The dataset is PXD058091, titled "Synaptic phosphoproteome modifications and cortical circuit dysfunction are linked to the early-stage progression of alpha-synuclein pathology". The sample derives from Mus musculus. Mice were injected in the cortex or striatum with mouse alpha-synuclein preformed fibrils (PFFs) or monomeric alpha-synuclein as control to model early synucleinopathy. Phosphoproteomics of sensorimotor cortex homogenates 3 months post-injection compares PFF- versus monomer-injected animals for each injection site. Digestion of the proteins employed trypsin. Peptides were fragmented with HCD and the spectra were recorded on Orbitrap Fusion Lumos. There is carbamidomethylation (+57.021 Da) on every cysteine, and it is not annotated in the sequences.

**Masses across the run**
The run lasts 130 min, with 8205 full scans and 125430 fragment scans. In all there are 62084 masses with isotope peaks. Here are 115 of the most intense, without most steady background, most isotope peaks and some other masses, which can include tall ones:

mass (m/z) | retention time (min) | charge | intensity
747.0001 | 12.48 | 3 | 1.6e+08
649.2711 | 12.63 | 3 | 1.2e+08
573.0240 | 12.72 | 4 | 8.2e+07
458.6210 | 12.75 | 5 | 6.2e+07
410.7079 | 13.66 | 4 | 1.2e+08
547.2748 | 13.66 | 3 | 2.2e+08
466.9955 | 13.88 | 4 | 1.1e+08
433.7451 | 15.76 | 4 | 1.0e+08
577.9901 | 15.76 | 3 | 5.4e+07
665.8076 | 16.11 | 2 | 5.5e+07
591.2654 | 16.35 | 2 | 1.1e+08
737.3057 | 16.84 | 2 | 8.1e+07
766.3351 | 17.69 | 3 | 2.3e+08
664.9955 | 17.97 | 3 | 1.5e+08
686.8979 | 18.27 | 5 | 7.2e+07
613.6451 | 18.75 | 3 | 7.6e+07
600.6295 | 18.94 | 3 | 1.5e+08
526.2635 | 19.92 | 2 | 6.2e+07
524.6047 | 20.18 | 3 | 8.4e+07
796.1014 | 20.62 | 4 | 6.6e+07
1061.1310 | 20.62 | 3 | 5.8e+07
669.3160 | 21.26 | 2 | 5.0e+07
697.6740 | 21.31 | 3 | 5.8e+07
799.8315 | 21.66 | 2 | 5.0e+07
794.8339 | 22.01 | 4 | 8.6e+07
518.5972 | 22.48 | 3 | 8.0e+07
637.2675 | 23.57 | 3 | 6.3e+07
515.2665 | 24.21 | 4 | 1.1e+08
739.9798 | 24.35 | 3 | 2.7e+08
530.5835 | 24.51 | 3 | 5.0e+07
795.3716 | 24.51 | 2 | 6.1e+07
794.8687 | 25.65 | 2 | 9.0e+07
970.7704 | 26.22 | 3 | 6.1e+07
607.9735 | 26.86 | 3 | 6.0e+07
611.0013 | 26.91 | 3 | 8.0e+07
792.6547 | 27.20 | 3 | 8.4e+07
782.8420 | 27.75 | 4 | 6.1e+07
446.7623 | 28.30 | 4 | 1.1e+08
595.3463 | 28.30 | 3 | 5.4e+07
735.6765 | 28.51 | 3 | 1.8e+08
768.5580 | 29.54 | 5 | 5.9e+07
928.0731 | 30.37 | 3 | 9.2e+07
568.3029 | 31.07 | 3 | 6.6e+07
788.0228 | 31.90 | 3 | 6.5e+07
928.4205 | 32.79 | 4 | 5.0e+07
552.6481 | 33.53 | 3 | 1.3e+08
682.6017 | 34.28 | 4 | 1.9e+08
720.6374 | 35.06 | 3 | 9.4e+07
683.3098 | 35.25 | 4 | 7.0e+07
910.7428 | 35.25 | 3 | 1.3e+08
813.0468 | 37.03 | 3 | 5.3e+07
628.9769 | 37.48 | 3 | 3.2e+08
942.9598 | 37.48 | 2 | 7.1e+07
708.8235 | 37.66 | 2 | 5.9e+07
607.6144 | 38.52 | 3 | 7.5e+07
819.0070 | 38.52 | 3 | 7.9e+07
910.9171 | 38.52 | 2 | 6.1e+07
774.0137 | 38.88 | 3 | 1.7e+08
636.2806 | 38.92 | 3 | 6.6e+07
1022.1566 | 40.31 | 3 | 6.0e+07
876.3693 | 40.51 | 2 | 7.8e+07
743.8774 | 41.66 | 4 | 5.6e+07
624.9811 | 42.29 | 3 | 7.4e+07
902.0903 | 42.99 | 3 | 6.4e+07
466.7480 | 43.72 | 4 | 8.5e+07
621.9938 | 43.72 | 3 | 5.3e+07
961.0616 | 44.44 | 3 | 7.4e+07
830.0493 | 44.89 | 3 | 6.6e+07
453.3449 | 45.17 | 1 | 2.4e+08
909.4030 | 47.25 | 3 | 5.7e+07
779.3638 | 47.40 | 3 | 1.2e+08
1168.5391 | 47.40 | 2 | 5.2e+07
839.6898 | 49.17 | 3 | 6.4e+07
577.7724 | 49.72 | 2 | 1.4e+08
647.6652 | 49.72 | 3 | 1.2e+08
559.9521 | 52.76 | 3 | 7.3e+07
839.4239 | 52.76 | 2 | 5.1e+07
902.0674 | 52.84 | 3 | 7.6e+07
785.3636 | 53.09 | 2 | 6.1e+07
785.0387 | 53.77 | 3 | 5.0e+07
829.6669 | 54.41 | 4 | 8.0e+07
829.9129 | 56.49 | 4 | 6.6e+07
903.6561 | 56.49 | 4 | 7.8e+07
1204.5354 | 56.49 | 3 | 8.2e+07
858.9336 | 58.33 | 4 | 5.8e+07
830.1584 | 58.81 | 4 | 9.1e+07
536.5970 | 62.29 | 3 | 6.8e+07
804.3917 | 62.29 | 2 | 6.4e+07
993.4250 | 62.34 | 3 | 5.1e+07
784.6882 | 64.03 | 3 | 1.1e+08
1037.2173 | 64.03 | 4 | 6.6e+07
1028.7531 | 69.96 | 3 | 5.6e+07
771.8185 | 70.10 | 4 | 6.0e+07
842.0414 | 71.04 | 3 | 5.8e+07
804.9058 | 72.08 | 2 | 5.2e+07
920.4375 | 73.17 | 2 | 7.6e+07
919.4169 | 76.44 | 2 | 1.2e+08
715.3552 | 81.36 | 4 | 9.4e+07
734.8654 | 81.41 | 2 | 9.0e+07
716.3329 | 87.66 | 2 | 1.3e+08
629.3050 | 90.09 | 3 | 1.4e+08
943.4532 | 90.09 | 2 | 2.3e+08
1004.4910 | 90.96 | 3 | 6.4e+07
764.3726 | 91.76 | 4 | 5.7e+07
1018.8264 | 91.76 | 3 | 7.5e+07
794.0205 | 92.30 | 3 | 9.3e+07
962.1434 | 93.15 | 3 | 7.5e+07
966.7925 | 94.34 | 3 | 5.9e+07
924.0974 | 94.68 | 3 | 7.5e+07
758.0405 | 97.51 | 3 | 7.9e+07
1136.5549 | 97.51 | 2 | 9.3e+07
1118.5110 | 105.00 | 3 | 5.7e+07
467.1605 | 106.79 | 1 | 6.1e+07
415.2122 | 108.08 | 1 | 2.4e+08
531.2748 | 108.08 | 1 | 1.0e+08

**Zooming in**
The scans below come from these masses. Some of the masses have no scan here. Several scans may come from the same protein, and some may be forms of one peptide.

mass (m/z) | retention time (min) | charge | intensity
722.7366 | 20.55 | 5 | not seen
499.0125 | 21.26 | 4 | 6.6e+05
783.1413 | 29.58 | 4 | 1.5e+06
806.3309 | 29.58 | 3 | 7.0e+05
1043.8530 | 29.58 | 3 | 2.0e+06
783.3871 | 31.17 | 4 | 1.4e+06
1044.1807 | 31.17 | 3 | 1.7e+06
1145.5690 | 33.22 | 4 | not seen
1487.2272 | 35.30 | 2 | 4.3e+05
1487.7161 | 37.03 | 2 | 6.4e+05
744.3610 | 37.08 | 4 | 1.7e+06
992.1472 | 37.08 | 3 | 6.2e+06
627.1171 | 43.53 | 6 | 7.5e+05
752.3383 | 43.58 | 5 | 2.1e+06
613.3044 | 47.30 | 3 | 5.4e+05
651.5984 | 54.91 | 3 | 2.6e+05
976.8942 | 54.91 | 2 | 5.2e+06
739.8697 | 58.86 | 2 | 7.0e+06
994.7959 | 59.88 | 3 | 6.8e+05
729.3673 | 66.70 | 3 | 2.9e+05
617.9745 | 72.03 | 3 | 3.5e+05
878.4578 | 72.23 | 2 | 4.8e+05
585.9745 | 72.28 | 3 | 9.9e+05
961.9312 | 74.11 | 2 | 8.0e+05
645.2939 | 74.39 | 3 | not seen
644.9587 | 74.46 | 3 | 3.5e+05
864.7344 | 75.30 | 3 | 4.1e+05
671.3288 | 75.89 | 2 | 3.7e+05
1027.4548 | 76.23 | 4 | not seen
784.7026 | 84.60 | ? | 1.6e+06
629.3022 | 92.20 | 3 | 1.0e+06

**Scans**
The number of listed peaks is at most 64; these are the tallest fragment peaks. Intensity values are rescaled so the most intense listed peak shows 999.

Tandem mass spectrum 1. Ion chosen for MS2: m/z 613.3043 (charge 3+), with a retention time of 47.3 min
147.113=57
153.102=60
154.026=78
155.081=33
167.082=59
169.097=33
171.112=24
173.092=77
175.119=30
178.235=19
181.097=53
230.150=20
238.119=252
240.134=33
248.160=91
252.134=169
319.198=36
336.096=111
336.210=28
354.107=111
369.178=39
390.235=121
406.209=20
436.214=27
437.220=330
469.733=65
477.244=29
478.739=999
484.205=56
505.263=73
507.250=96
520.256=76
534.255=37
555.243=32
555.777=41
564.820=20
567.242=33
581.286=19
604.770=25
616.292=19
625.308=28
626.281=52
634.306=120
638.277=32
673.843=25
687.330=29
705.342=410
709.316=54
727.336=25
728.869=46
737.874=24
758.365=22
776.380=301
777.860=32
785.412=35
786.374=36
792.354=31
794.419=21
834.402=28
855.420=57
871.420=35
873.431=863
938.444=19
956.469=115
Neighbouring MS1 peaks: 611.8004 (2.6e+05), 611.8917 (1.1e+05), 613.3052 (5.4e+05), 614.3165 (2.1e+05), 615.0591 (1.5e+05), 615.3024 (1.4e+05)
Proposed peptide: unassigned

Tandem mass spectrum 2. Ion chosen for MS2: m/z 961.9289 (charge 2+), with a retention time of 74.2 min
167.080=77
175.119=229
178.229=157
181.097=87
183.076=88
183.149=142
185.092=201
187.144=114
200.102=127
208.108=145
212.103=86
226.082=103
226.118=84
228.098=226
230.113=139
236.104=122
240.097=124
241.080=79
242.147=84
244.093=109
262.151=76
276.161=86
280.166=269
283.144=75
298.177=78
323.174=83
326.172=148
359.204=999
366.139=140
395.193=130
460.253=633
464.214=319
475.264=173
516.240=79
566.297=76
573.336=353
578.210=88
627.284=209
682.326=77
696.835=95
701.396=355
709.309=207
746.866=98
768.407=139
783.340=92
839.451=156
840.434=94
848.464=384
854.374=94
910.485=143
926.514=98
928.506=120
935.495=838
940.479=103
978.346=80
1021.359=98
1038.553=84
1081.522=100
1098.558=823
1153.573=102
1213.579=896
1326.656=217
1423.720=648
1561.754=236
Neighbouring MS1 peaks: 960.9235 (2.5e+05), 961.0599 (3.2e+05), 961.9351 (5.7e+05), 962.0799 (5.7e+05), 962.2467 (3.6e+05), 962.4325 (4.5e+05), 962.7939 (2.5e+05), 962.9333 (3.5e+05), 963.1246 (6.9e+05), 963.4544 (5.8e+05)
Proposed peptide: ASSSS(ph)PLDYSFQLTPSR
Match probability: 75%
Other candidates: ASS(ph)SSPLDYSFQLTPSR, 10%; ASSS(ph)SPLDYSFQLTPSR, 5%; AS(ph)SSSPLDYSFQLTPSR, 5%
From: Serine/threonine-protein kinase PAK 5 (Pak5, Q8C015)
Labelled peaks for the leading candidate: {"175.119": "y1", "262.151": "y2", "359.204": "y3", "460.253": "y4", "573.336": "y5", "701.396": "y6", "848.464": "y7", "935.495": "y8", "1098.558": "y9", "1213.579": "y10", "1423.720": "y12", "1081.522": "y9-17", "228.098": "b3-18", "167.080": "PS-18 internal", "185.092": "PS internal", "326.172": "PLD internal"}

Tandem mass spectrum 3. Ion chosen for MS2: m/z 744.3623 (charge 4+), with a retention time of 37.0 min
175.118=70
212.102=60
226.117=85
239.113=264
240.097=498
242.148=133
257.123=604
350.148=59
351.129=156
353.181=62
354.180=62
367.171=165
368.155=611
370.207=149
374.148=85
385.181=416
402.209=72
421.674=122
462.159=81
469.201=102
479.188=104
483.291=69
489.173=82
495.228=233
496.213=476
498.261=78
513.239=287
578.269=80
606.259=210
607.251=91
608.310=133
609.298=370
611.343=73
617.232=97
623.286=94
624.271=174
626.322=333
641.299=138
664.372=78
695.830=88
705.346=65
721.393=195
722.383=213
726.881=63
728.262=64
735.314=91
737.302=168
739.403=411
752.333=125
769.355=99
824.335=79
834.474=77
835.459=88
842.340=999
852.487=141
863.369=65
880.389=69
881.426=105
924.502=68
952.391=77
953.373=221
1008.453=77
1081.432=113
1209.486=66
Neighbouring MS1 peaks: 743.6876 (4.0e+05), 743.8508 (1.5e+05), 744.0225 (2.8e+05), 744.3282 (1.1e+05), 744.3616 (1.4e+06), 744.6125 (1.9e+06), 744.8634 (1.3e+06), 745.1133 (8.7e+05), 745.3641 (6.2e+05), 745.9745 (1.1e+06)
Proposed peptide: QQQQLLIQQQQQQQQQQPQQN(deam)HMS
Match probability: 85%
Other candidates: another sequence or form, 15%
From: Protein lin-7 homolog A (Lin7a, Q8JZS0)
Labelled peaks: {"374.148": "y3", "489.173": "y4", "617.232": "y5", "842.340": "y7", "421.674": "y7^2", "257.123": "b2", "385.181": "b3", "513.239": "b4", "626.322": "b5", "739.403": "b6", "852.487": "b7", "728.262": "y6-17", "824.335": "y7-18", "952.391": "y8-18", "953.373": "y8-17", "1081.432": "y9-17", "1209.486": "y10-17", "239.113": "b2-18", "240.097": "b2-17", "367.171": "b3-18", "368.155": "b3-17", "495.228": "b4-18", "496.213": "b4-17", "608.310": "b5-18", "609.298": "b5-17", "721.393": "b6-18", "722.383": "b6-17", "834.474": "b7-18", "835.459": "b7-17", "226.117": "QP internal", "242.148": "QL internal", "370.207": "QQL internal", "469.201": "PQQN(deam) internal", "483.291": "QQLL internal", "498.261": "QQQL internal", "606.259": "PQQN(deam)H internal", "737.302": "PQQN(deam)HM internal"}

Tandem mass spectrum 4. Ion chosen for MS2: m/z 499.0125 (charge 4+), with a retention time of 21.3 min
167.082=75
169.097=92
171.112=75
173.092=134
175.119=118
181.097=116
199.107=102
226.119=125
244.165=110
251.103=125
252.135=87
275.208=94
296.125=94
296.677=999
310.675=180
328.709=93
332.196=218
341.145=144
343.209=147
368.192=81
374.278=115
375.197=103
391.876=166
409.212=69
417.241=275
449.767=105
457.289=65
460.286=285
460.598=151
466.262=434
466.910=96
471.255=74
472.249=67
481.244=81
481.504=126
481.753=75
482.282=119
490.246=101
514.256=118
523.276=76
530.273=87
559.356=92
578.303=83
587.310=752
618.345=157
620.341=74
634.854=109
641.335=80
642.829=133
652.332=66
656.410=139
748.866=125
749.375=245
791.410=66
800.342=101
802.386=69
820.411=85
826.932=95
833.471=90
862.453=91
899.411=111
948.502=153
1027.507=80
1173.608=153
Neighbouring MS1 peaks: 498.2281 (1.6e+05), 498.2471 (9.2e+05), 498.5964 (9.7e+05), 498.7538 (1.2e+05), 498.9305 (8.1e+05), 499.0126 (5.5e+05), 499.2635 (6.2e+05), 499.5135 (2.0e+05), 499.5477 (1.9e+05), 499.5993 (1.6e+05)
Proposed peptide: APTAALSPE(-h2o)PQDSKEDVKK
Match probability: 65%
Other candidates: APTAALS(-h2o)PEPQDSKEDVKK, 25%
From: Scaffold attachment factor B1 (Safb, D3YXK2) (or a close relative)
Labelled peaks for the leading candidate: {"275.208": "y2", "374.278": "y3", "618.345": "y5", "833.471": "y7", "417.241": "y7^2", "948.502": "y8", "1173.608": "y10", "587.310": "y10^2", "391.876": "y10^3", "642.829": "y11^2", "490.246": "y13^3", "791.410": "y14^2", "826.932": "y15^2", "862.453": "y16^2", "641.335": "y18^3", "169.097": "b2", "820.411": "b9", "530.273": "y9-17^2", "578.303": "y10-18^2", "252.135": "b3-18", "1027.507": "b11-18", "296.125": "SPE(-h2o) internal", "341.145": "PQD internal", "409.212": "LSPE(-h2o) internal"}

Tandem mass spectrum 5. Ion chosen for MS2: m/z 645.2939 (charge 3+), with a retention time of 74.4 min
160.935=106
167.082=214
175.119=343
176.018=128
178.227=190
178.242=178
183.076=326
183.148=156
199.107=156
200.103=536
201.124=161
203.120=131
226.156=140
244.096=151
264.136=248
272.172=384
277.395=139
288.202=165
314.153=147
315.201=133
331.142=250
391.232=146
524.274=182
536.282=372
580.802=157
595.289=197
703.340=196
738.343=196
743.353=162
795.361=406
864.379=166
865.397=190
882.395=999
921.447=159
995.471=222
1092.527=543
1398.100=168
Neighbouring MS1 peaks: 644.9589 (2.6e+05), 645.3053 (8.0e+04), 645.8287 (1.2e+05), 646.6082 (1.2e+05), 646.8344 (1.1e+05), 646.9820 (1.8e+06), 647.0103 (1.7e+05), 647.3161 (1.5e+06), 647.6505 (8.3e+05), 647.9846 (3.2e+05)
Proposed peptide: AQMVFS(ph)PPLSGSDTYPR via the M+1 peak
Match probability: 99%
From: Serine/threonine-protein kinase PAK 5 (Pak5, Q8C015)
Labelled peaks: {"175.119": "y1", "272.172": "y2", "536.282": "y4", "738.343": "y6", "795.361": "y7", "882.395": "y8", "995.471": "y9", "1092.527": "y10", "595.289": "y11^2", "200.103": "b2", "331.142": "b3", "864.379": "y8-18", "703.340": "y13-98^2", "183.076": "b2-17", "743.353": "b7-98", "201.124": "LS internal"}

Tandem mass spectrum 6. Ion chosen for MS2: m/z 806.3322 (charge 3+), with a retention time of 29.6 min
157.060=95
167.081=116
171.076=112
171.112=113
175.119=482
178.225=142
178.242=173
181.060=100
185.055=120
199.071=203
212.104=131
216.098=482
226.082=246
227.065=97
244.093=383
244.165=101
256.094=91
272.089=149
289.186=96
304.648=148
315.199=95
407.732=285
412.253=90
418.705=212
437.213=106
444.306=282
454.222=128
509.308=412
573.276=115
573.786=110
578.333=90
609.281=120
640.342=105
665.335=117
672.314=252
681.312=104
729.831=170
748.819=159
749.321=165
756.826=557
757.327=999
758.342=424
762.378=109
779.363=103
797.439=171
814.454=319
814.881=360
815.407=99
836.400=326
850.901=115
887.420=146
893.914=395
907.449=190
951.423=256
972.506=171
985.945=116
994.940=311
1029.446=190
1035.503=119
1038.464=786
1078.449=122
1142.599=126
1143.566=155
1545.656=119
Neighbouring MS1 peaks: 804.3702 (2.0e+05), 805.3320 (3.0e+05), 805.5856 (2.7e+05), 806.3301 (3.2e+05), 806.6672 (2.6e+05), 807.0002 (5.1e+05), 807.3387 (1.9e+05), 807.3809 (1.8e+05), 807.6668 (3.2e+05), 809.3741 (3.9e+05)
Proposed peptide: NESSDSALGDS(ph)ESEDTGPDIRR
Match probability: 85%
Other candidates: NESSDSALGDSES(ph)EDTGPDIRR, 15%
From: Folliculin-interacting protein 1 (Fnip1, Q68FD7)
Labelled peaks for the leading candidate: {"175.119": "y1", "444.306": "y3", "814.454": "y7", "407.732": "y7^2", "573.276": "y10^2", "244.093": "b2", "672.314": "y12-98^2", "729.831": "y13-98^2", "758.342": "y14-98^2", "814.881": "y15-98^2", "893.914": "y17-98^2", "951.423": "y18-98^2", "994.940": "y19-98^2", "1038.464": "y20-98^2", "1078.449": "y20-18^2", "226.082": "b2-18", "227.065": "b2-17", "216.098": "a2", "171.112": "LG internal"}

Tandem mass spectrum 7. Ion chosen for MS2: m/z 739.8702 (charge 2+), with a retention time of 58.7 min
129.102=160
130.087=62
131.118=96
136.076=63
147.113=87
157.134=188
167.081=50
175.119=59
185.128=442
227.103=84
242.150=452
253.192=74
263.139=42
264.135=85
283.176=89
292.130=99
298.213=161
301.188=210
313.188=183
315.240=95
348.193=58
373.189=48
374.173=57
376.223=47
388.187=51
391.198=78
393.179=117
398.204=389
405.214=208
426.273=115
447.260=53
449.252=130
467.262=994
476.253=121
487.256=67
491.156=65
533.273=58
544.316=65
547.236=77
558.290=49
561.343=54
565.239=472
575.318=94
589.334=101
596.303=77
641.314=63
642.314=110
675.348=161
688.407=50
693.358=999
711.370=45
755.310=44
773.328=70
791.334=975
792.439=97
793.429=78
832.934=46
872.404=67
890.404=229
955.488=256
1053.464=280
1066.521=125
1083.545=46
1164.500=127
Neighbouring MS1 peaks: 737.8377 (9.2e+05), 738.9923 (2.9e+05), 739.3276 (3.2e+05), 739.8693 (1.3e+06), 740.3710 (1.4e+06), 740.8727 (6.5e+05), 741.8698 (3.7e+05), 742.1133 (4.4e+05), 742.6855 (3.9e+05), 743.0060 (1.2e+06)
Proposed peptide: LALQYVPEPS(ph)PGK
Match probability: 99%
From: Synaptotagmin-like protein 2 (Sytl2, Q99N50)
Labelled peaks: {"147.113": "y1", "301.188": "y3", "565.239": "y5", "791.334": "y7", "890.404": "y8", "1053.464": "y9", "185.128": "b2", "298.213": "b3", "426.273": "b4", "589.334": "b5", "688.407": "b6", "129.102": "y1-18", "130.087": "y1-17", "283.176": "y3-18", "467.262": "y5-98", "596.303": "y6-98", "693.358": "y7-98", "773.328": "y7-18", "955.488": "y9-98", "1083.545": "y10-98", "1164.500": "y10-17", "157.134": "a2", "561.343": "a5", "227.103": "PE internal", "242.150": "LQ internal", "263.139": "YV internal", "264.135": "QY-28 internal", "292.130": "QY internal", "313.188": "ALQ internal", "391.198": "QYV internal", "405.214": "LQY internal", "476.253": "ALQY internal", "491.156": "PEPS(ph) internal", "136.076": "immonium Y"}

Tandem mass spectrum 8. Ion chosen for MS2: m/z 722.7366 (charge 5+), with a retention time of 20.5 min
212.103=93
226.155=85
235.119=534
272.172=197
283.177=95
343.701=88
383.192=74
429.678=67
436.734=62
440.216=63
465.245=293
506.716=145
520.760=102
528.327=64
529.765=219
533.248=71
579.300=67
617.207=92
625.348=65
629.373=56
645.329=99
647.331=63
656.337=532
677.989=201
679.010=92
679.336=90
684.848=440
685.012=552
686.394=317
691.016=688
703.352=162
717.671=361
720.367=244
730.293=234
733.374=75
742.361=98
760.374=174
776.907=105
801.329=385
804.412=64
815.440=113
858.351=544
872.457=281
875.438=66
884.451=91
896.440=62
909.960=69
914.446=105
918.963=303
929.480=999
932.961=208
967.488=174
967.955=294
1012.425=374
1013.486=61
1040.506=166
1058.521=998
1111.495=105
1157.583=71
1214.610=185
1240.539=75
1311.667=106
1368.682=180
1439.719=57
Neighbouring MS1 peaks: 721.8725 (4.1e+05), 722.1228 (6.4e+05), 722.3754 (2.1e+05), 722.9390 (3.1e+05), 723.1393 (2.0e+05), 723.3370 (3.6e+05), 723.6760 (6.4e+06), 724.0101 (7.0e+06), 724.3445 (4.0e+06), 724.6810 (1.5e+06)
Proposed peptide: unassigned

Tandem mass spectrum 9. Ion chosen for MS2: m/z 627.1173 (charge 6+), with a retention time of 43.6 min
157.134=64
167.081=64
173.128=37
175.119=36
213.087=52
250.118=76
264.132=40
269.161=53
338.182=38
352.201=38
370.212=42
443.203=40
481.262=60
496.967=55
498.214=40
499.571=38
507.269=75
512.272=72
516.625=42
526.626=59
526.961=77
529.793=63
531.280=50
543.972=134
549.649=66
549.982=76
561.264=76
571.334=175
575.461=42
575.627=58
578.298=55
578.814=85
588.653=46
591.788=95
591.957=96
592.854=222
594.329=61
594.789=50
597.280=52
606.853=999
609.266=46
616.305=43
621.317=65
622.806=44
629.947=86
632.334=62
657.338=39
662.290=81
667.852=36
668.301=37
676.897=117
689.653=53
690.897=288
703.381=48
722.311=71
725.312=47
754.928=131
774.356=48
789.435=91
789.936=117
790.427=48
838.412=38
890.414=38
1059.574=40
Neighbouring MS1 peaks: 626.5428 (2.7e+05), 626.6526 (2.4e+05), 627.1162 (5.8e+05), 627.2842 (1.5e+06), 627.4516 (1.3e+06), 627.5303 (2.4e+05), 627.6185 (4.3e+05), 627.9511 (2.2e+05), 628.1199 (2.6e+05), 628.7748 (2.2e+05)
Proposed peptide: AQGIRPRPPPAAPAQS(ph)PPQS(ph)PAHS(ph)PPGS(ph)PVHTHI
Match probability: 85%
Other candidates: another sequence or form, 15%
From: Copine-5 (Cpne5, Q8JZW4)
Labelled peaks: {"269.161": "y2", "507.269": "y4", "352.201": "y6^2", "561.264": "y10^2", "370.212": "b4", "571.334": "b11^2", "606.853": "b12^2", "690.897": "b14^2", "754.928": "b15^2", "512.272": "y10-98^2", "789.435": "b16-98^2", "338.182": "VHT internal", "789.936": "b16-98^2 13C"}

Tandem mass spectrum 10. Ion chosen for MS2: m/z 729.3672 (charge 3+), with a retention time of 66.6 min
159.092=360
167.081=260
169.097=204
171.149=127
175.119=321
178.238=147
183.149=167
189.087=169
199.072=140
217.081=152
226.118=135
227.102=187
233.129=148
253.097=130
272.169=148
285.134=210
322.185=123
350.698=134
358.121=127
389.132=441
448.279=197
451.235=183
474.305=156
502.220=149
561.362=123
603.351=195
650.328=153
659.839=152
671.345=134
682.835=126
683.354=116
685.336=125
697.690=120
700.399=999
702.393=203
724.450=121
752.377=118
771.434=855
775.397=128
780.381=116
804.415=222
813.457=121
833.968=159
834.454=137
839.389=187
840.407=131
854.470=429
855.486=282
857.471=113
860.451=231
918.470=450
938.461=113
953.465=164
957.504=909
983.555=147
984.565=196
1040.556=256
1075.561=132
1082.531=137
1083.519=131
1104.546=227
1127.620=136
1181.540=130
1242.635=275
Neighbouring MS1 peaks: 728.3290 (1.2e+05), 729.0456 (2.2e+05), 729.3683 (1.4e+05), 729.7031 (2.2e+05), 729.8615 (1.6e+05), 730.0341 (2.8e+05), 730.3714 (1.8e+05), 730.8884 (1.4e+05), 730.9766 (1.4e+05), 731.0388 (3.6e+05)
Proposed peptide: RKS(ph)LVGTPYWM(ox)APEVISR
Match probability: 55%
Other candidates: RKSLVGT(ph)PYWM(ox)APEVISR, 35%
From: Serine/threonine-protein kinase PAK 5 (Pak5, Q8C015) (or a close relative)
Labelled peaks for the leading candidate: {"175.119": "y1", "474.305": "y4", "603.351": "y5", "700.399": "y6", "350.698": "y6^2", "771.434": "y7", "918.470": "y8", "1104.546": "y9", "682.835": "y11^2", "1082.531": "b9", "854.470": "y8-64", "1040.556": "y9-64", "724.450": "b7-98", "804.415": "b7-18", "451.235": "b8-18^2", "984.565": "b9-98", "957.504": "b17-98^2", "169.097": "AP internal", "227.102": "PE internal", "159.092": "immonium W"}

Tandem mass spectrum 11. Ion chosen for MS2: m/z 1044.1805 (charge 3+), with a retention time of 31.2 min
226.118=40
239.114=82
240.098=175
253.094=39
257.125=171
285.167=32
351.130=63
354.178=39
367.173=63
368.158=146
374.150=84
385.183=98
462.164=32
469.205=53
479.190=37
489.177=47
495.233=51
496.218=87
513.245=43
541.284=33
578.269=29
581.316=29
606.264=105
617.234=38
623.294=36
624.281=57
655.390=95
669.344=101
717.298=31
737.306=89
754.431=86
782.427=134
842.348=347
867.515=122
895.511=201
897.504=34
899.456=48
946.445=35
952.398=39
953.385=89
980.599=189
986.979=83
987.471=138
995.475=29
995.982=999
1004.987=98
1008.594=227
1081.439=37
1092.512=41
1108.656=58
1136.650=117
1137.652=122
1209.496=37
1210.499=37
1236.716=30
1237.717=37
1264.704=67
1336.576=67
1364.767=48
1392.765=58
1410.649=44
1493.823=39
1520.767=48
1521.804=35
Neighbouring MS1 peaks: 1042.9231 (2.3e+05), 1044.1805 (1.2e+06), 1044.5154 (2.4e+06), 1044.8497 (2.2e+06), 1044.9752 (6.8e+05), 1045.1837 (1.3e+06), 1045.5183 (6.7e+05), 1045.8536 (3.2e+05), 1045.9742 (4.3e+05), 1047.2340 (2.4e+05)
Compared with scan 3, this peptide measures about 156.10 Da heavier. The peaks in common include that scan's y3, y4, y5 and y7. Moved by the same mass: scan 3's b3 to 541.284 (b4 here), b4 to 669.344 (b5 here), b5 to 782.427 (b6 here), b6 to 895.511 (b7 here), b7 to 1008.594 (b8 here).
Proposed peptide: RQQQQLLIQQQQQQQQQQPQQN(deam)HMS
Match probability: 98%
From: Protein lin-7 homolog A (Lin7a, Q8JZS0)
Labelled peaks: {"374.150": "y3", "489.177": "y4", "617.234": "y5", "842.348": "y7", "285.167": "b2", "541.284": "b4", "669.344": "b5", "782.427": "b6", "895.511": "b7", "1008.594": "b8", "1136.650": "b9", "1264.704": "b10", "1392.765": "b11", "952.398": "y8-18", "953.385": "y8-17", "1081.439": "y9-17", "1209.496": "y10-17", "1336.576": "y11-18", "754.431": "a6", "867.515": "a7", "980.599": "a8", "1108.656": "a9", "1236.716": "a10", "1364.767": "a11", "354.178": "QQP internal", "385.183": "QQQ internal", "469.205": "PQQN(deam) internal", "513.245": "QQQQ internal", "606.264": "PQQN(deam)H internal", "737.306": "PQQN(deam)HM internal", "1137.652": "b9 13C", "1210.499": "y10-17 13C", "1237.717": "a10 13C"}

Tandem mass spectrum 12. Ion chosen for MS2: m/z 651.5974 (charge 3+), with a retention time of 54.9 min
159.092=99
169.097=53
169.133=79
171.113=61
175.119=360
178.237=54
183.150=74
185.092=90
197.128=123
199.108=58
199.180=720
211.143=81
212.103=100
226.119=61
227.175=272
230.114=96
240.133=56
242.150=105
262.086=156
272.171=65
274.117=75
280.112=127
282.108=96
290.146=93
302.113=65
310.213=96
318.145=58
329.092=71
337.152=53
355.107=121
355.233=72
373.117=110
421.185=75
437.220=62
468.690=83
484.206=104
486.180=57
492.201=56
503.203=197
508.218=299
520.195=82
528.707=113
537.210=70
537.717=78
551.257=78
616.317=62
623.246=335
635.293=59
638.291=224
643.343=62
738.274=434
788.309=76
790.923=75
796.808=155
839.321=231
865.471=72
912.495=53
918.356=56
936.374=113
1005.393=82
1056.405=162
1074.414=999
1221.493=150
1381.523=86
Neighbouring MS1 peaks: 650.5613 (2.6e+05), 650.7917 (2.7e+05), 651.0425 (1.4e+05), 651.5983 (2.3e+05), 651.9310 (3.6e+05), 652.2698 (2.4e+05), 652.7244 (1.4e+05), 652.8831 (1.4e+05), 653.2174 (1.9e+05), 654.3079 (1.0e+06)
Proposed peptide: LLQTCFSS(ph)PTDDSMDR
Match probability: 98%
From: Hsp70-binding protein 1 (Hspbp1, Q99P31)
Labelled peaks: {"175.119": "y1", "290.146": "y2", "421.185": "y3", "508.218": "y4", "623.246": "y5", "738.274": "y6", "839.321": "y7", "936.374": "y8", "468.690": "y8^2", "227.175": "b2", "355.233": "b3", "616.317": "b5", "918.356": "y8-18", "1005.393": "y9-98", "503.203": "y9-98^2", "199.180": "a2", "171.113": "PT-28 internal", "199.108": "PT internal", "212.103": "QT-18 internal", "230.114": "QT internal", "242.150": "LQ internal", "262.086": "TC internal", "537.210": "QTCF internal"}

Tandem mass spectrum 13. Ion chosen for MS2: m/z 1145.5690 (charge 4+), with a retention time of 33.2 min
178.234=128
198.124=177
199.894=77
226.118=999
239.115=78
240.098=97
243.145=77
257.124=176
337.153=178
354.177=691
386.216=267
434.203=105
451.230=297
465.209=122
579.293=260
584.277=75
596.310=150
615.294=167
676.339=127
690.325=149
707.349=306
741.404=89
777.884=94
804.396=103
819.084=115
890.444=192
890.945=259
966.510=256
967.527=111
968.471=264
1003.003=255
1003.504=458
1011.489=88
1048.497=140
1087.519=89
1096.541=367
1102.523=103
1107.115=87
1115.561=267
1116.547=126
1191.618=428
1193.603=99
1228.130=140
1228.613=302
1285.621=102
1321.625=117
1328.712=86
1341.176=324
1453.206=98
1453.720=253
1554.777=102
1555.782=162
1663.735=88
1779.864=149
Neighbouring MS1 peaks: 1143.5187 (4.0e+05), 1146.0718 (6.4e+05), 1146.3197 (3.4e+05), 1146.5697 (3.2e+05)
Proposed peptide: VMQQQPQQPQQPQQPQPQPQPQPQPQPEHPQPQQQVPGGR
Match probability: 90%
From: Exonuclease 3'-5' domain-containing protein 2 (Exd2, Q8VEG4)
Labelled peaks: {"386.216": "y4", "243.145": "y5^2", "741.404": "y7", "966.510": "y9", "1191.618": "y11", "596.310": "y11^2", "1554.777": "y14", "777.884": "y14^2", "1779.864": "y16", "890.444": "y16^2", "1003.003": "y18^2", "1115.561": "y20^2", "1228.130": "y22^2", "819.084": "y22^3", "1453.206": "y26^2", "615.294": "b5", "968.471": "b8", "1321.625": "b11", "1048.497": "b9-17", "354.177": "QQP internal", "451.230": "PQQP internal", "676.339": "PQQPQP internal", "707.349": "PQQPQQ internal", "890.945": "y16^2 13C", "1003.504": "y18^2 13C", "1555.782": "y14 13C"}

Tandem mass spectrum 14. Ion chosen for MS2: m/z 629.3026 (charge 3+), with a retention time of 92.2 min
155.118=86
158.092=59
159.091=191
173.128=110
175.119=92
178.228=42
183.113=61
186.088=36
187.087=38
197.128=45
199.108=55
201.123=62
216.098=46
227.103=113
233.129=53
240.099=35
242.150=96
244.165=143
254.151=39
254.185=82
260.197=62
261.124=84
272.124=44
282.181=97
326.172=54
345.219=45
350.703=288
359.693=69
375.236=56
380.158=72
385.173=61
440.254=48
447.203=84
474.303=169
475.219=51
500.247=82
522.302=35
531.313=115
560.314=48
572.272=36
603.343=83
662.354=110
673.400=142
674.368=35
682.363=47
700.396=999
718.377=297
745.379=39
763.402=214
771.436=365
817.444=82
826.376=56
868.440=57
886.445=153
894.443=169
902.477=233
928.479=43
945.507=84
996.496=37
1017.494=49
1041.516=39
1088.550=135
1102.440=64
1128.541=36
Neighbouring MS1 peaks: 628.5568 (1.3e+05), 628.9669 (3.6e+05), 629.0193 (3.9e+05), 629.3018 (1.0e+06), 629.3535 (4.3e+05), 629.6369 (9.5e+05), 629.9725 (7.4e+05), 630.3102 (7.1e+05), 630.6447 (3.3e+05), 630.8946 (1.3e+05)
Proposed peptide: S(ph)LVGTPYWMAPEVISR
Match probability: 60%
Other candidates: SLVGT(ph)PYWMAPEVISR, 40%
From: Serine/threonine-protein kinase PAK 5 (Pak5, Q8C015) (or a close relative)
Labelled peaks for the leading candidate: {"175.119": "y1", "375.236": "y3", "474.303": "y4", "603.343": "y5", "700.396": "y6", "350.703": "y6^2", "771.436": "y7", "902.477": "y8", "1088.550": "y9", "380.158": "b3", "158.092": "y1-17", "183.113": "b2-98", "282.181": "b3-98", "440.254": "b5-98", "886.445": "b8-98", "1017.494": "b9-98", "173.128": "IS-28 internal", "199.108": "TP internal", "201.123": "IS internal", "227.103": "PE internal", "233.129": "PY-28 internal", "261.124": "PY internal", "326.172": "PEV internal", "447.203": "PYW internal", "159.091": "immonium W"}

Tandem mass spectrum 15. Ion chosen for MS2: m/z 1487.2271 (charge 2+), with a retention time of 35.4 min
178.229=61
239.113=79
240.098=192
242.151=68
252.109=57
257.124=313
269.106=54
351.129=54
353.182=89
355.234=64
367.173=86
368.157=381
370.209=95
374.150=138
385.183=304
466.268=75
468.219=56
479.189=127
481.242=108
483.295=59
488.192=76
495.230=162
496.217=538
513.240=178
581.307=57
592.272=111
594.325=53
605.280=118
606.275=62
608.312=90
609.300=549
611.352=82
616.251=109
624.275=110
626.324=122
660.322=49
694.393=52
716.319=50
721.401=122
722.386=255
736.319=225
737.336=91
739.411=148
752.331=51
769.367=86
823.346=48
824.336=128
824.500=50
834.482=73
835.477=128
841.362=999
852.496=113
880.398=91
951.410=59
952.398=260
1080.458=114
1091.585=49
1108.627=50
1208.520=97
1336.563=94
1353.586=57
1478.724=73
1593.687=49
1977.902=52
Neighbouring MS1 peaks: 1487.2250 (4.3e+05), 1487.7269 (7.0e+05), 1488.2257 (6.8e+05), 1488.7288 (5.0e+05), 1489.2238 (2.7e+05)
Relative to scan 3, this peptide measures about 0.98 Da lighter. The peaks in common include that scan's b2, b3, b4, b5, b6, b7 and y3. Moved by the same mass: that scan's y4 to 488.192, y5 to 616.251, y7 to 841.362.
Proposed peptide: QQQQLLIQQQQQQQQQQPQQNHMS
Match probability: 99%
From: Protein lin-7 homolog A (Lin7a, Q8JZS0)
Labelled peaks: {"374.150": "y3", "488.192": "y4", "616.251": "y5", "841.362": "y7", "1353.586": "y11", "257.124": "b2", "385.183": "b3", "513.240": "b4", "626.324": "b5", "739.411": "b6", "852.496": "b7", "823.346": "y7-18", "824.336": "y7-17", "951.410": "y8-18", "952.398": "y8-17", "1080.458": "y9-17", "1208.520": "y10-17", "1336.563": "y11-17", "239.113": "b2-18", "240.098": "b2-17", "367.173": "b3-18", "368.157": "b3-17", "495.230": "b4-18", "496.217": "b4-17", "608.312": "b5-18", "609.300": "b5-17", "721.401": "b6-18", "722.386": "b6-17", "834.482": "b7-18", "835.477": "b7-17", "1091.585": "b9-17", "824.500": "a7", "242.151": "QL internal", "252.109": "NH internal", "269.106": "HM internal", "355.234": "QLL internal", "370.209": "QQL internal", "468.219": "PQQN internal", "483.295": "QQLL internal", "605.280": "PQQNH internal", "736.319": "PQQNHM internal"}

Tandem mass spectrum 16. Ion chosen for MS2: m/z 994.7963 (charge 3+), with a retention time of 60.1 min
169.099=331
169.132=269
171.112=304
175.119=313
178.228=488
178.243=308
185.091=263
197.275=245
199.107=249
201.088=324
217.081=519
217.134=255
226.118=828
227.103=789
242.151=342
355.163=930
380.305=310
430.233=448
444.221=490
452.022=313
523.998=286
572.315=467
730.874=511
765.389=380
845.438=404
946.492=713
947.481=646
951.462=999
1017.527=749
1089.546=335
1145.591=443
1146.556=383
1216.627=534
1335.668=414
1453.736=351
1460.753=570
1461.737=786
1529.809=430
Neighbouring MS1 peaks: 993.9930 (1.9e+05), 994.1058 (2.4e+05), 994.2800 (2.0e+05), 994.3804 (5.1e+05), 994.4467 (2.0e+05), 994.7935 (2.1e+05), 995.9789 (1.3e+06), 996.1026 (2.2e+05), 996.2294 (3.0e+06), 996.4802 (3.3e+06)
Proposed peptide: SEPVKEEGS(ph)ELEQPFAQATSSVGPDRK
Match probability: 85%
Other candidates: another sequence or form, 15%
From: Scaffold attachment factor B1 (Safb, D3YXK2) (or a close relative)
Labelled peaks: {"572.315": "y5", "845.438": "y8", "946.492": "y9", "1017.527": "y10", "1145.591": "y11", "1216.627": "y12", "1460.753": "y14", "730.874": "y14^2", "217.081": "b2", "355.163": "EQP internal", "444.221": "QPFA internal"}

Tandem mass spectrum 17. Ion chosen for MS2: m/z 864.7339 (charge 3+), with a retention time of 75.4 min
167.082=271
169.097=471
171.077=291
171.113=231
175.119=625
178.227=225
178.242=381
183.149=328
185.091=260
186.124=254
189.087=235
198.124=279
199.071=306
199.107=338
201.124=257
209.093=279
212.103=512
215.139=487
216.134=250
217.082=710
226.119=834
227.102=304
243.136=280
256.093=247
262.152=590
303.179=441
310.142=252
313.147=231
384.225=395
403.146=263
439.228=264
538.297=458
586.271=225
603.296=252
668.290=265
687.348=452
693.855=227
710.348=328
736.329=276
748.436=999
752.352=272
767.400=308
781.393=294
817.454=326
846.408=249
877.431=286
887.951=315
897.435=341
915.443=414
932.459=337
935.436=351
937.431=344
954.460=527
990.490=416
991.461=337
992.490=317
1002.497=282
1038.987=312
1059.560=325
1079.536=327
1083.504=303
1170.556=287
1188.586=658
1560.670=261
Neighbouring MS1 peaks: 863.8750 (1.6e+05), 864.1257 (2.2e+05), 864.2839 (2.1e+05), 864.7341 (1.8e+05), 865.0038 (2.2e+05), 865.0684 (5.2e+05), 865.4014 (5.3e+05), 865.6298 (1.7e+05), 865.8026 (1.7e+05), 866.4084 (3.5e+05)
Proposed peptide: TDEGLGFNVMGGKEQNS(ph)PIYISR
Match probability: 99%
From: Protein lin-7 homolog A (Lin7a, Q8JZS0)
Labelled peaks: {"175.119": "y1", "262.152": "y2", "538.297": "y4", "748.436": "y6", "915.443": "y7", "1038.987": "y18^2", "217.082": "b2", "403.146": "b4", "817.454": "y7-98", "897.435": "y7-18", "1059.560": "y9-98", "1188.586": "y10-98", "781.393": "y14-98^2", "887.951": "y16-98^2", "199.071": "b2-18", "189.087": "a2"}

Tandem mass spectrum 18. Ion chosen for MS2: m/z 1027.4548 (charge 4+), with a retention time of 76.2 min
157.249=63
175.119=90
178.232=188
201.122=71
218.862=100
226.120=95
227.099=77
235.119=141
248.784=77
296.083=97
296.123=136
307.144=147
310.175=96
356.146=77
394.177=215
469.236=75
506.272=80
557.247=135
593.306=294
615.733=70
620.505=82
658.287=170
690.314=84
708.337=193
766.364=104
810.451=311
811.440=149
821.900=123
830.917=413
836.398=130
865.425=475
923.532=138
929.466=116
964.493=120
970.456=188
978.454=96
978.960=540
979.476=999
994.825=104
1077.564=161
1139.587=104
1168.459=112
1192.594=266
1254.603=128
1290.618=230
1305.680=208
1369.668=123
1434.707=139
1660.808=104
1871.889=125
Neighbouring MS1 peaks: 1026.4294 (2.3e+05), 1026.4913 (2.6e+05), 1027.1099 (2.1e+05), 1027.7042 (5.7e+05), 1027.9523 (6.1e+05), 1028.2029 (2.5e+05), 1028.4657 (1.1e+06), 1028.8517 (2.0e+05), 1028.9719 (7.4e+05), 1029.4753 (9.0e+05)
Proposed peptide: IRQPSIDLTDDDQTSSVPHSAISDIMS(ph)SDQETYSCK
Match probability: 35%
Other candidates: IRQPSIDLTDDDQTSSVPHSAISDIMSS(ph)DQETYSCK, 30%; IRQPSIDLTDDDQTSSVPHSAIS(ph)DIMSSDQETYSCK, 5%; IRQPSIDLTDDDQTSSVPHS(ph)AISDIMSSDQETYSCK, 5%; another sequence or form, 25%
From: Centrosomal protein of 170 kDa (Cep170, Q6A065), if the peptide is right
Labelled peaks for the leading candidate: {"307.144": "y2", "394.177": "y3", "557.247": "y4", "658.287": "y5", "810.451": "b7", "923.532": "b8", "1369.668": "b12", "1871.889": "b17"}

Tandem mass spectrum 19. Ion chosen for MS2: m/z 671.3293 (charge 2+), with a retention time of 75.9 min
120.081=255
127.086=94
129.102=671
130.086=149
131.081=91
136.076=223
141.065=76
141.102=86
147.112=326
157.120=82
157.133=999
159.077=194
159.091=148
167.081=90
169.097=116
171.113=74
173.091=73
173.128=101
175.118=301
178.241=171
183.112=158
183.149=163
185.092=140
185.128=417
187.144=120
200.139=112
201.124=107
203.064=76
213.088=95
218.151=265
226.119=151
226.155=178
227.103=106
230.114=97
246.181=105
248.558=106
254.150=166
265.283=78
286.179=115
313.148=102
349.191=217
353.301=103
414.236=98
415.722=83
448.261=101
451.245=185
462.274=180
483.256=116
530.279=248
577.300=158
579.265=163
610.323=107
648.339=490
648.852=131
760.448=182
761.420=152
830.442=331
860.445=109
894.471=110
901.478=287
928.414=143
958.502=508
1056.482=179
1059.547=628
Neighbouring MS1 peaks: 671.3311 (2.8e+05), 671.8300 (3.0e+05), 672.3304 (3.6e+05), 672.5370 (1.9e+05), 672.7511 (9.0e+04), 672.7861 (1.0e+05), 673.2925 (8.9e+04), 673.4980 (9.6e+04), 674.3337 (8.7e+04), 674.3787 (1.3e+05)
Proposed peptide: AITGAS(ph)LADIMAK
Match probability: 99%
From: Large ribosomal subunit protein eL24 (Rpl24, Q8BP67)
Labelled peaks: {"147.112": "y1", "218.151": "y2", "349.191": "y3", "462.274": "y4", "577.300": "y5", "648.339": "y6", "761.420": "y7", "928.414": "y8", "1056.482": "y10", "579.265": "y11^2", "185.128": "b2", "286.179": "b3", "414.236": "b5", "129.102": "y1-18", "130.086": "y1-17", "200.139": "y2-18", "201.124": "y2-17", "830.442": "y8-98", "415.722": "y8-98^2", "901.478": "y9-98", "451.245": "y9-98^2", "958.502": "y10-98", "1059.547": "y11-98", "530.279": "y11-98^2", "483.256": "b6-98", "157.133": "a2", "131.081": "TG-28 internal", "141.065": "TG-18 internal", "159.077": "TG internal", "230.114": "TGA internal"}

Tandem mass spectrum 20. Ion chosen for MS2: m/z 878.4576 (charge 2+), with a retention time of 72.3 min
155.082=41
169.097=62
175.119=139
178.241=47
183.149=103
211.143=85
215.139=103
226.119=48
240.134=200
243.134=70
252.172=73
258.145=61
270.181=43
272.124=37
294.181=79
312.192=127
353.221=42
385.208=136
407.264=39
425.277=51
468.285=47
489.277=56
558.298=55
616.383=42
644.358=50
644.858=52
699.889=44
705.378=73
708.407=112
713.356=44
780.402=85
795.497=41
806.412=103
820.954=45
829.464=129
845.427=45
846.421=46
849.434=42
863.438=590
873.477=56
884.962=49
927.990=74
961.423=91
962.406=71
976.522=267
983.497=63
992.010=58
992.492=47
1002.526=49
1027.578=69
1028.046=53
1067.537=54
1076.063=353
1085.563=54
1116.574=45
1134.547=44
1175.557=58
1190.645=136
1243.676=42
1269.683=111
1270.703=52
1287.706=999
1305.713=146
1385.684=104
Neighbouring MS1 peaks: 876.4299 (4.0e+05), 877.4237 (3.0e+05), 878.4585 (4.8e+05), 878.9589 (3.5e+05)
Proposed peptide: LEKPLTIGTFS(ph)LNSR
Match probability: 90%
Other candidates: LEKPLTIGTFSLNS(ph)R, 10%
From: Copine-5 (Cpne5, Q8JZW4)
Labelled peaks for the leading candidate: {"175.119": "y1", "489.277": "y4", "961.423": "y8", "1175.557": "y10", "1385.684": "y12", "243.134": "b2", "468.285": "b4", "795.497": "b7", "558.298": "y5-98", "705.378": "y6-98", "806.412": "y7-98", "863.438": "y8-98", "976.522": "y9-98", "1190.645": "y11-98", "1287.706": "y12-98", "644.358": "y12-98^2", "708.407": "y13-98^2", "353.221": "b3-18", "215.139": "a2", "829.464": "precursor-98^2", "183.149": "PL-28 internal", "211.143": "PL internal", "240.134": "EK-18 internal", "258.145": "EK internal", "294.181": "PLT-18 internal", "312.192": "PLT internal", "425.277": "PLTI internal", "644.858": "y12-98^2 13C"}

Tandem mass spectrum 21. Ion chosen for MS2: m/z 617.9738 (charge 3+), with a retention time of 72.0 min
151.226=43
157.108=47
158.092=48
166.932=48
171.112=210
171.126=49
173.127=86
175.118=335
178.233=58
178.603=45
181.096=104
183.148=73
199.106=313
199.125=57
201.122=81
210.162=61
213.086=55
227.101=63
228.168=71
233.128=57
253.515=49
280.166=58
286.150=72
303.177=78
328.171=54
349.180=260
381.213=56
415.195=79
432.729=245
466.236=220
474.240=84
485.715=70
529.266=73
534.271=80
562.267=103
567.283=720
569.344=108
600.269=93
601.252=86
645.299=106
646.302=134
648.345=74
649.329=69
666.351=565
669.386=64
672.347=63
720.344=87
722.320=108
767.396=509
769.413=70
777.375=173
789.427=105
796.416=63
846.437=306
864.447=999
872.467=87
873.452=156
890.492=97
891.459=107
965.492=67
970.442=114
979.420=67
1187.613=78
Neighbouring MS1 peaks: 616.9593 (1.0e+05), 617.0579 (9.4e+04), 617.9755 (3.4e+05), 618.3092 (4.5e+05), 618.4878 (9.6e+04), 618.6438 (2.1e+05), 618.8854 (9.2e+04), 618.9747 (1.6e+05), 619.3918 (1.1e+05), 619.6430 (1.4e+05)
Proposed peptide: KVPS(ph)FTFTPTVTYQR
Match probability: 75%
Other candidates: KVPSFT(ph)FTPTVTYQR, 20%
From: Roundabout homolog 1 (Robo1, O89026)
Labelled peaks for the leading candidate: {"175.118": "y1", "303.177": "y2", "466.236": "y3", "567.283": "y4", "666.351": "y5", "767.396": "y6", "864.447": "y7", "432.729": "y7^2", "965.492": "y8", "228.168": "b2", "157.108": "y1-18", "158.092": "y1-17", "286.150": "y2-17", "648.345": "y5-18", "649.329": "y5-17", "846.437": "y7-18", "474.240": "y8-18^2", "722.320": "b6-18", "789.427": "b7-98", "970.442": "b8-18", "485.715": "b8-18^2", "171.112": "TP-28 internal", "173.127": "TV-28 internal", "181.096": "TP-18 internal", "199.106": "TP internal", "201.122": "TV internal"}

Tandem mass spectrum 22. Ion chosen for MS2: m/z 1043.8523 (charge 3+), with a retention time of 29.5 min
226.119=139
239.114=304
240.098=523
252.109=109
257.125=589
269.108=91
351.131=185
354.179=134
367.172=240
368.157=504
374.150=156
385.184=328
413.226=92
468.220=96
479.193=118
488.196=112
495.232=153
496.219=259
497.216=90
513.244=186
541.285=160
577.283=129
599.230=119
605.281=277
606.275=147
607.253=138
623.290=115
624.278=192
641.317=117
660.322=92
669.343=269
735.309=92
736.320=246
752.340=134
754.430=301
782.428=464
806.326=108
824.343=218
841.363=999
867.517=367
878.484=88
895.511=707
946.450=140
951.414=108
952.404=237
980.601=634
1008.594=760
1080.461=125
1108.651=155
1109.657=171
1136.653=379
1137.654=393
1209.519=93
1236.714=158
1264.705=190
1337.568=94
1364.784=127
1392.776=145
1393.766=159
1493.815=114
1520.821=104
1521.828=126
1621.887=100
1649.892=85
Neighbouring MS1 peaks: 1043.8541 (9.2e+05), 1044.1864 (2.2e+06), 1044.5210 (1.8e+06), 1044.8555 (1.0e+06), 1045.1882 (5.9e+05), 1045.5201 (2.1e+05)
Compared with scan 11, the neutral mass is about 0.98 Da lighter. The peaks in common include that scan's b5, b6, b7, b8, b9, b10, b11 and y3. Moved by the same mass: scan 11's y4 to 488.196, y7 to 841.363.
Proposed peptide: RQQQQLLIQQQQQQQQQQPQQNHMS
Match probability: 99%
From: Protein lin-7 homolog A (Lin7a, Q8JZS0)
Labelled peaks: {"374.150": "y3", "488.196": "y4", "841.363": "y7", "413.226": "b3", "541.285": "b4", "669.343": "b5", "782.428": "b6", "895.511": "b7", "1008.594": "b8", "1136.653": "b9", "1264.705": "b10", "1392.776": "b11", "1520.821": "b12", "599.230": "y5-17", "824.343": "y7-17", "951.414": "y8-18", "1080.461": "y9-17", "878.484": "b7-17", "754.430": "a6", "867.517": "a7", "980.601": "a8", "1236.714": "a10", "1364.784": "a11", "354.179": "QQP internal", "385.184": "QQQ internal", "468.220": "PQQN internal", "513.244": "QQQQ internal", "605.281": "PQQNH internal", "736.320": "PQQNHM internal", "1137.654": "b9 13C", "1521.828": "b12 13C"}

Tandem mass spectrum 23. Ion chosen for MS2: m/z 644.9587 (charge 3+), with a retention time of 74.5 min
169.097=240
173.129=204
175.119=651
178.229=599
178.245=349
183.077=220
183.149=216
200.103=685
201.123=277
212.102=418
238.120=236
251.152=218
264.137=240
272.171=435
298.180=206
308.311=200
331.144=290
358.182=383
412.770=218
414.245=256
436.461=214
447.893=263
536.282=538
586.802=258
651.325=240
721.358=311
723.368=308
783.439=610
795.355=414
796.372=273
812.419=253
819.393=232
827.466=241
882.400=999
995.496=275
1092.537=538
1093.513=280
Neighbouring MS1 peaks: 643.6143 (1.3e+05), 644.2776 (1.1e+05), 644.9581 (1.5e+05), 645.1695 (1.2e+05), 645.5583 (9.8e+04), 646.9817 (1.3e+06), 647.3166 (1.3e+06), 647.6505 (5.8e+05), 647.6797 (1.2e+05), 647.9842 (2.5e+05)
Proposed peptide: AQMVFS(ph)PPLSGSDTYPR
Match probability: 99%
From: Serine/threonine-protein kinase PAK 5 (Pak5, Q8C015)
Labelled peaks: {"175.119": "y1", "272.171": "y2", "536.282": "y4", "795.355": "y7", "882.400": "y8", "1092.537": "y10", "200.103": "b2", "331.144": "b3", "183.077": "b2-17"}

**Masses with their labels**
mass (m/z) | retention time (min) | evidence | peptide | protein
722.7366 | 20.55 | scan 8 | not assigned | -
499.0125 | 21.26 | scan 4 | APTAALSPE(-h2o)PQDSKEDVKK (site uncertain) | Safb (or a close relative)
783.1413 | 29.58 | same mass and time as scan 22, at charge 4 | RQQQQLLIQQQQQQQQQQPQQNHMS | Lin7a
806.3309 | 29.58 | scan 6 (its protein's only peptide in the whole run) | NESSDSALGDS(ph)ESEDTGPDIRR (site uncertain) | Fnip1 (rests on one peptide)
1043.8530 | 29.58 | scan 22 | RQQQQLLIQQQQQQQQQQPQQNHMS | Lin7a
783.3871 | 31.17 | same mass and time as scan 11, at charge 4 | RQQQQLLIQQQQQQQQQQPQQN(deam)HMS | Lin7a
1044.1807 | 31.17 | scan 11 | RQQQQLLIQQQQQQQQQQPQQN(deam)HMS | Lin7a
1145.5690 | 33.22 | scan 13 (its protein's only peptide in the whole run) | VMQQQPQQPQQPQQPQPQPQPQPQPQPEHPQPQQQVPGGR | Exd2 (rests on one peptide)
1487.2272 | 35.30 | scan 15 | QQQQLLIQQQQQQQQQQPQQNHMS | Lin7a
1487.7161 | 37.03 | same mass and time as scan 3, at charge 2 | QQQQLLIQQQQQQQQQQPQQN(deam)HMS | Lin7a
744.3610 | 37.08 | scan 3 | QQQQLLIQQQQQQQQQQPQQN(deam)HMS | Lin7a
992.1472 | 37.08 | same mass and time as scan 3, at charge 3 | QQQQLLIQQQQQQQQQQPQQN(deam)HMS | Lin7a
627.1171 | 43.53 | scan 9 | AQGIRPRPPPAAPAQS(ph)PPQS(ph)PAHS(ph)PPGS(ph)PVHTHI | Cpne5
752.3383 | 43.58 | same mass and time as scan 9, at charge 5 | AQGIRPRPPPAAPAQS(ph)PPQS(ph)PAHS(ph)PPGS(ph)PVHTHI | Cpne5
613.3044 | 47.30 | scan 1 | not assigned | -
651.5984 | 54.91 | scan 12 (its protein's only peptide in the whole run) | LLQTCFSS(ph)PTDDSMDR | Hspbp1 (rests on one peptide)
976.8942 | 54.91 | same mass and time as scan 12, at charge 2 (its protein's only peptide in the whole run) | LLQTCFSS(ph)PTDDSMDR | Hspbp1 (rests on one peptide)
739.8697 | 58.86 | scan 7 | LALQYVPEPS(ph)PGK | Sytl2
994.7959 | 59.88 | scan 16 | SEPVKEEGS(ph)ELEQPFAQATSSVGPDRK | Safb (or a close relative)
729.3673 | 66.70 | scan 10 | RKS(ph)LVGTPYWM(ox)APEVISR (site uncertain) | Pak5 (or a close relative)
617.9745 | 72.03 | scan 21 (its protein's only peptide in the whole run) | KVPS(ph)FTFTPTVTYQR (site uncertain) | Robo1 (rests on one peptide)
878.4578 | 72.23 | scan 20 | LEKPLTIGTFS(ph)LNSR (site uncertain) | Cpne5
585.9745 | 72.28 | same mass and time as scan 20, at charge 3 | LEKPLTIGTFS(ph)LNSR (site uncertain) | Cpne5
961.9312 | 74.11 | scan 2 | ASSSS(ph)PLDYSFQLTPSR (site uncertain) | Pak5
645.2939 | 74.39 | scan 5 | AQMVFS(ph)PPLSGSDTYPR via the M+1 peak | Pak5
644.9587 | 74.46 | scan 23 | AQMVFS(ph)PPLSGSDTYPR | Pak5
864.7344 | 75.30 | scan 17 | TDEGLGFNVMGGKEQNS(ph)PIYISR | Lin7a
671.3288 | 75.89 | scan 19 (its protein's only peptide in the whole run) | AITGAS(ph)LADIMAK | Rpl24 (rests on one peptide)
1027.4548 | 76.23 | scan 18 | IRQPSIDLTDDDQTSSVPHSAISDIMS(ph)SDQETYSCK (only a guess) | Cep170, if the peptide is right
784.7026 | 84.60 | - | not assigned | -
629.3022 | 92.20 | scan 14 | S(ph)LVGTPYWMAPEVISR (site uncertain) | Pak5 (or a close relative)

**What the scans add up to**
- Scans 2, 5, 10, 14 and 23: 4 peptides of Serine/threonine-protein kinase PAK 5 (Pak5, Q8C015). These scans cover residues 222-238, 336-352 and 600-617 of its 719 residues. 2 of the peptides could also come from a close relative.
- Scans 3, 11, 15, 17 and 22: 3 peptides of Protein lin-7 homolog A (Lin7a, Q8JZS0). These scans cover residues 114-136 and 209-233 of its 233 residues.
- Scans 4 and 16: 2 peptides of Scaffold attachment factor B1 (Safb, D3YXK2). These scans cover residues 227-253 and 360-378 of its 937 residues. Each could also come from a close relative.
- Scans 9 and 20: 2 peptides of Copine-5 (Cpne5, Q8JZW4). These scans cover residues 130-144 and 560-593 of its 593 residues.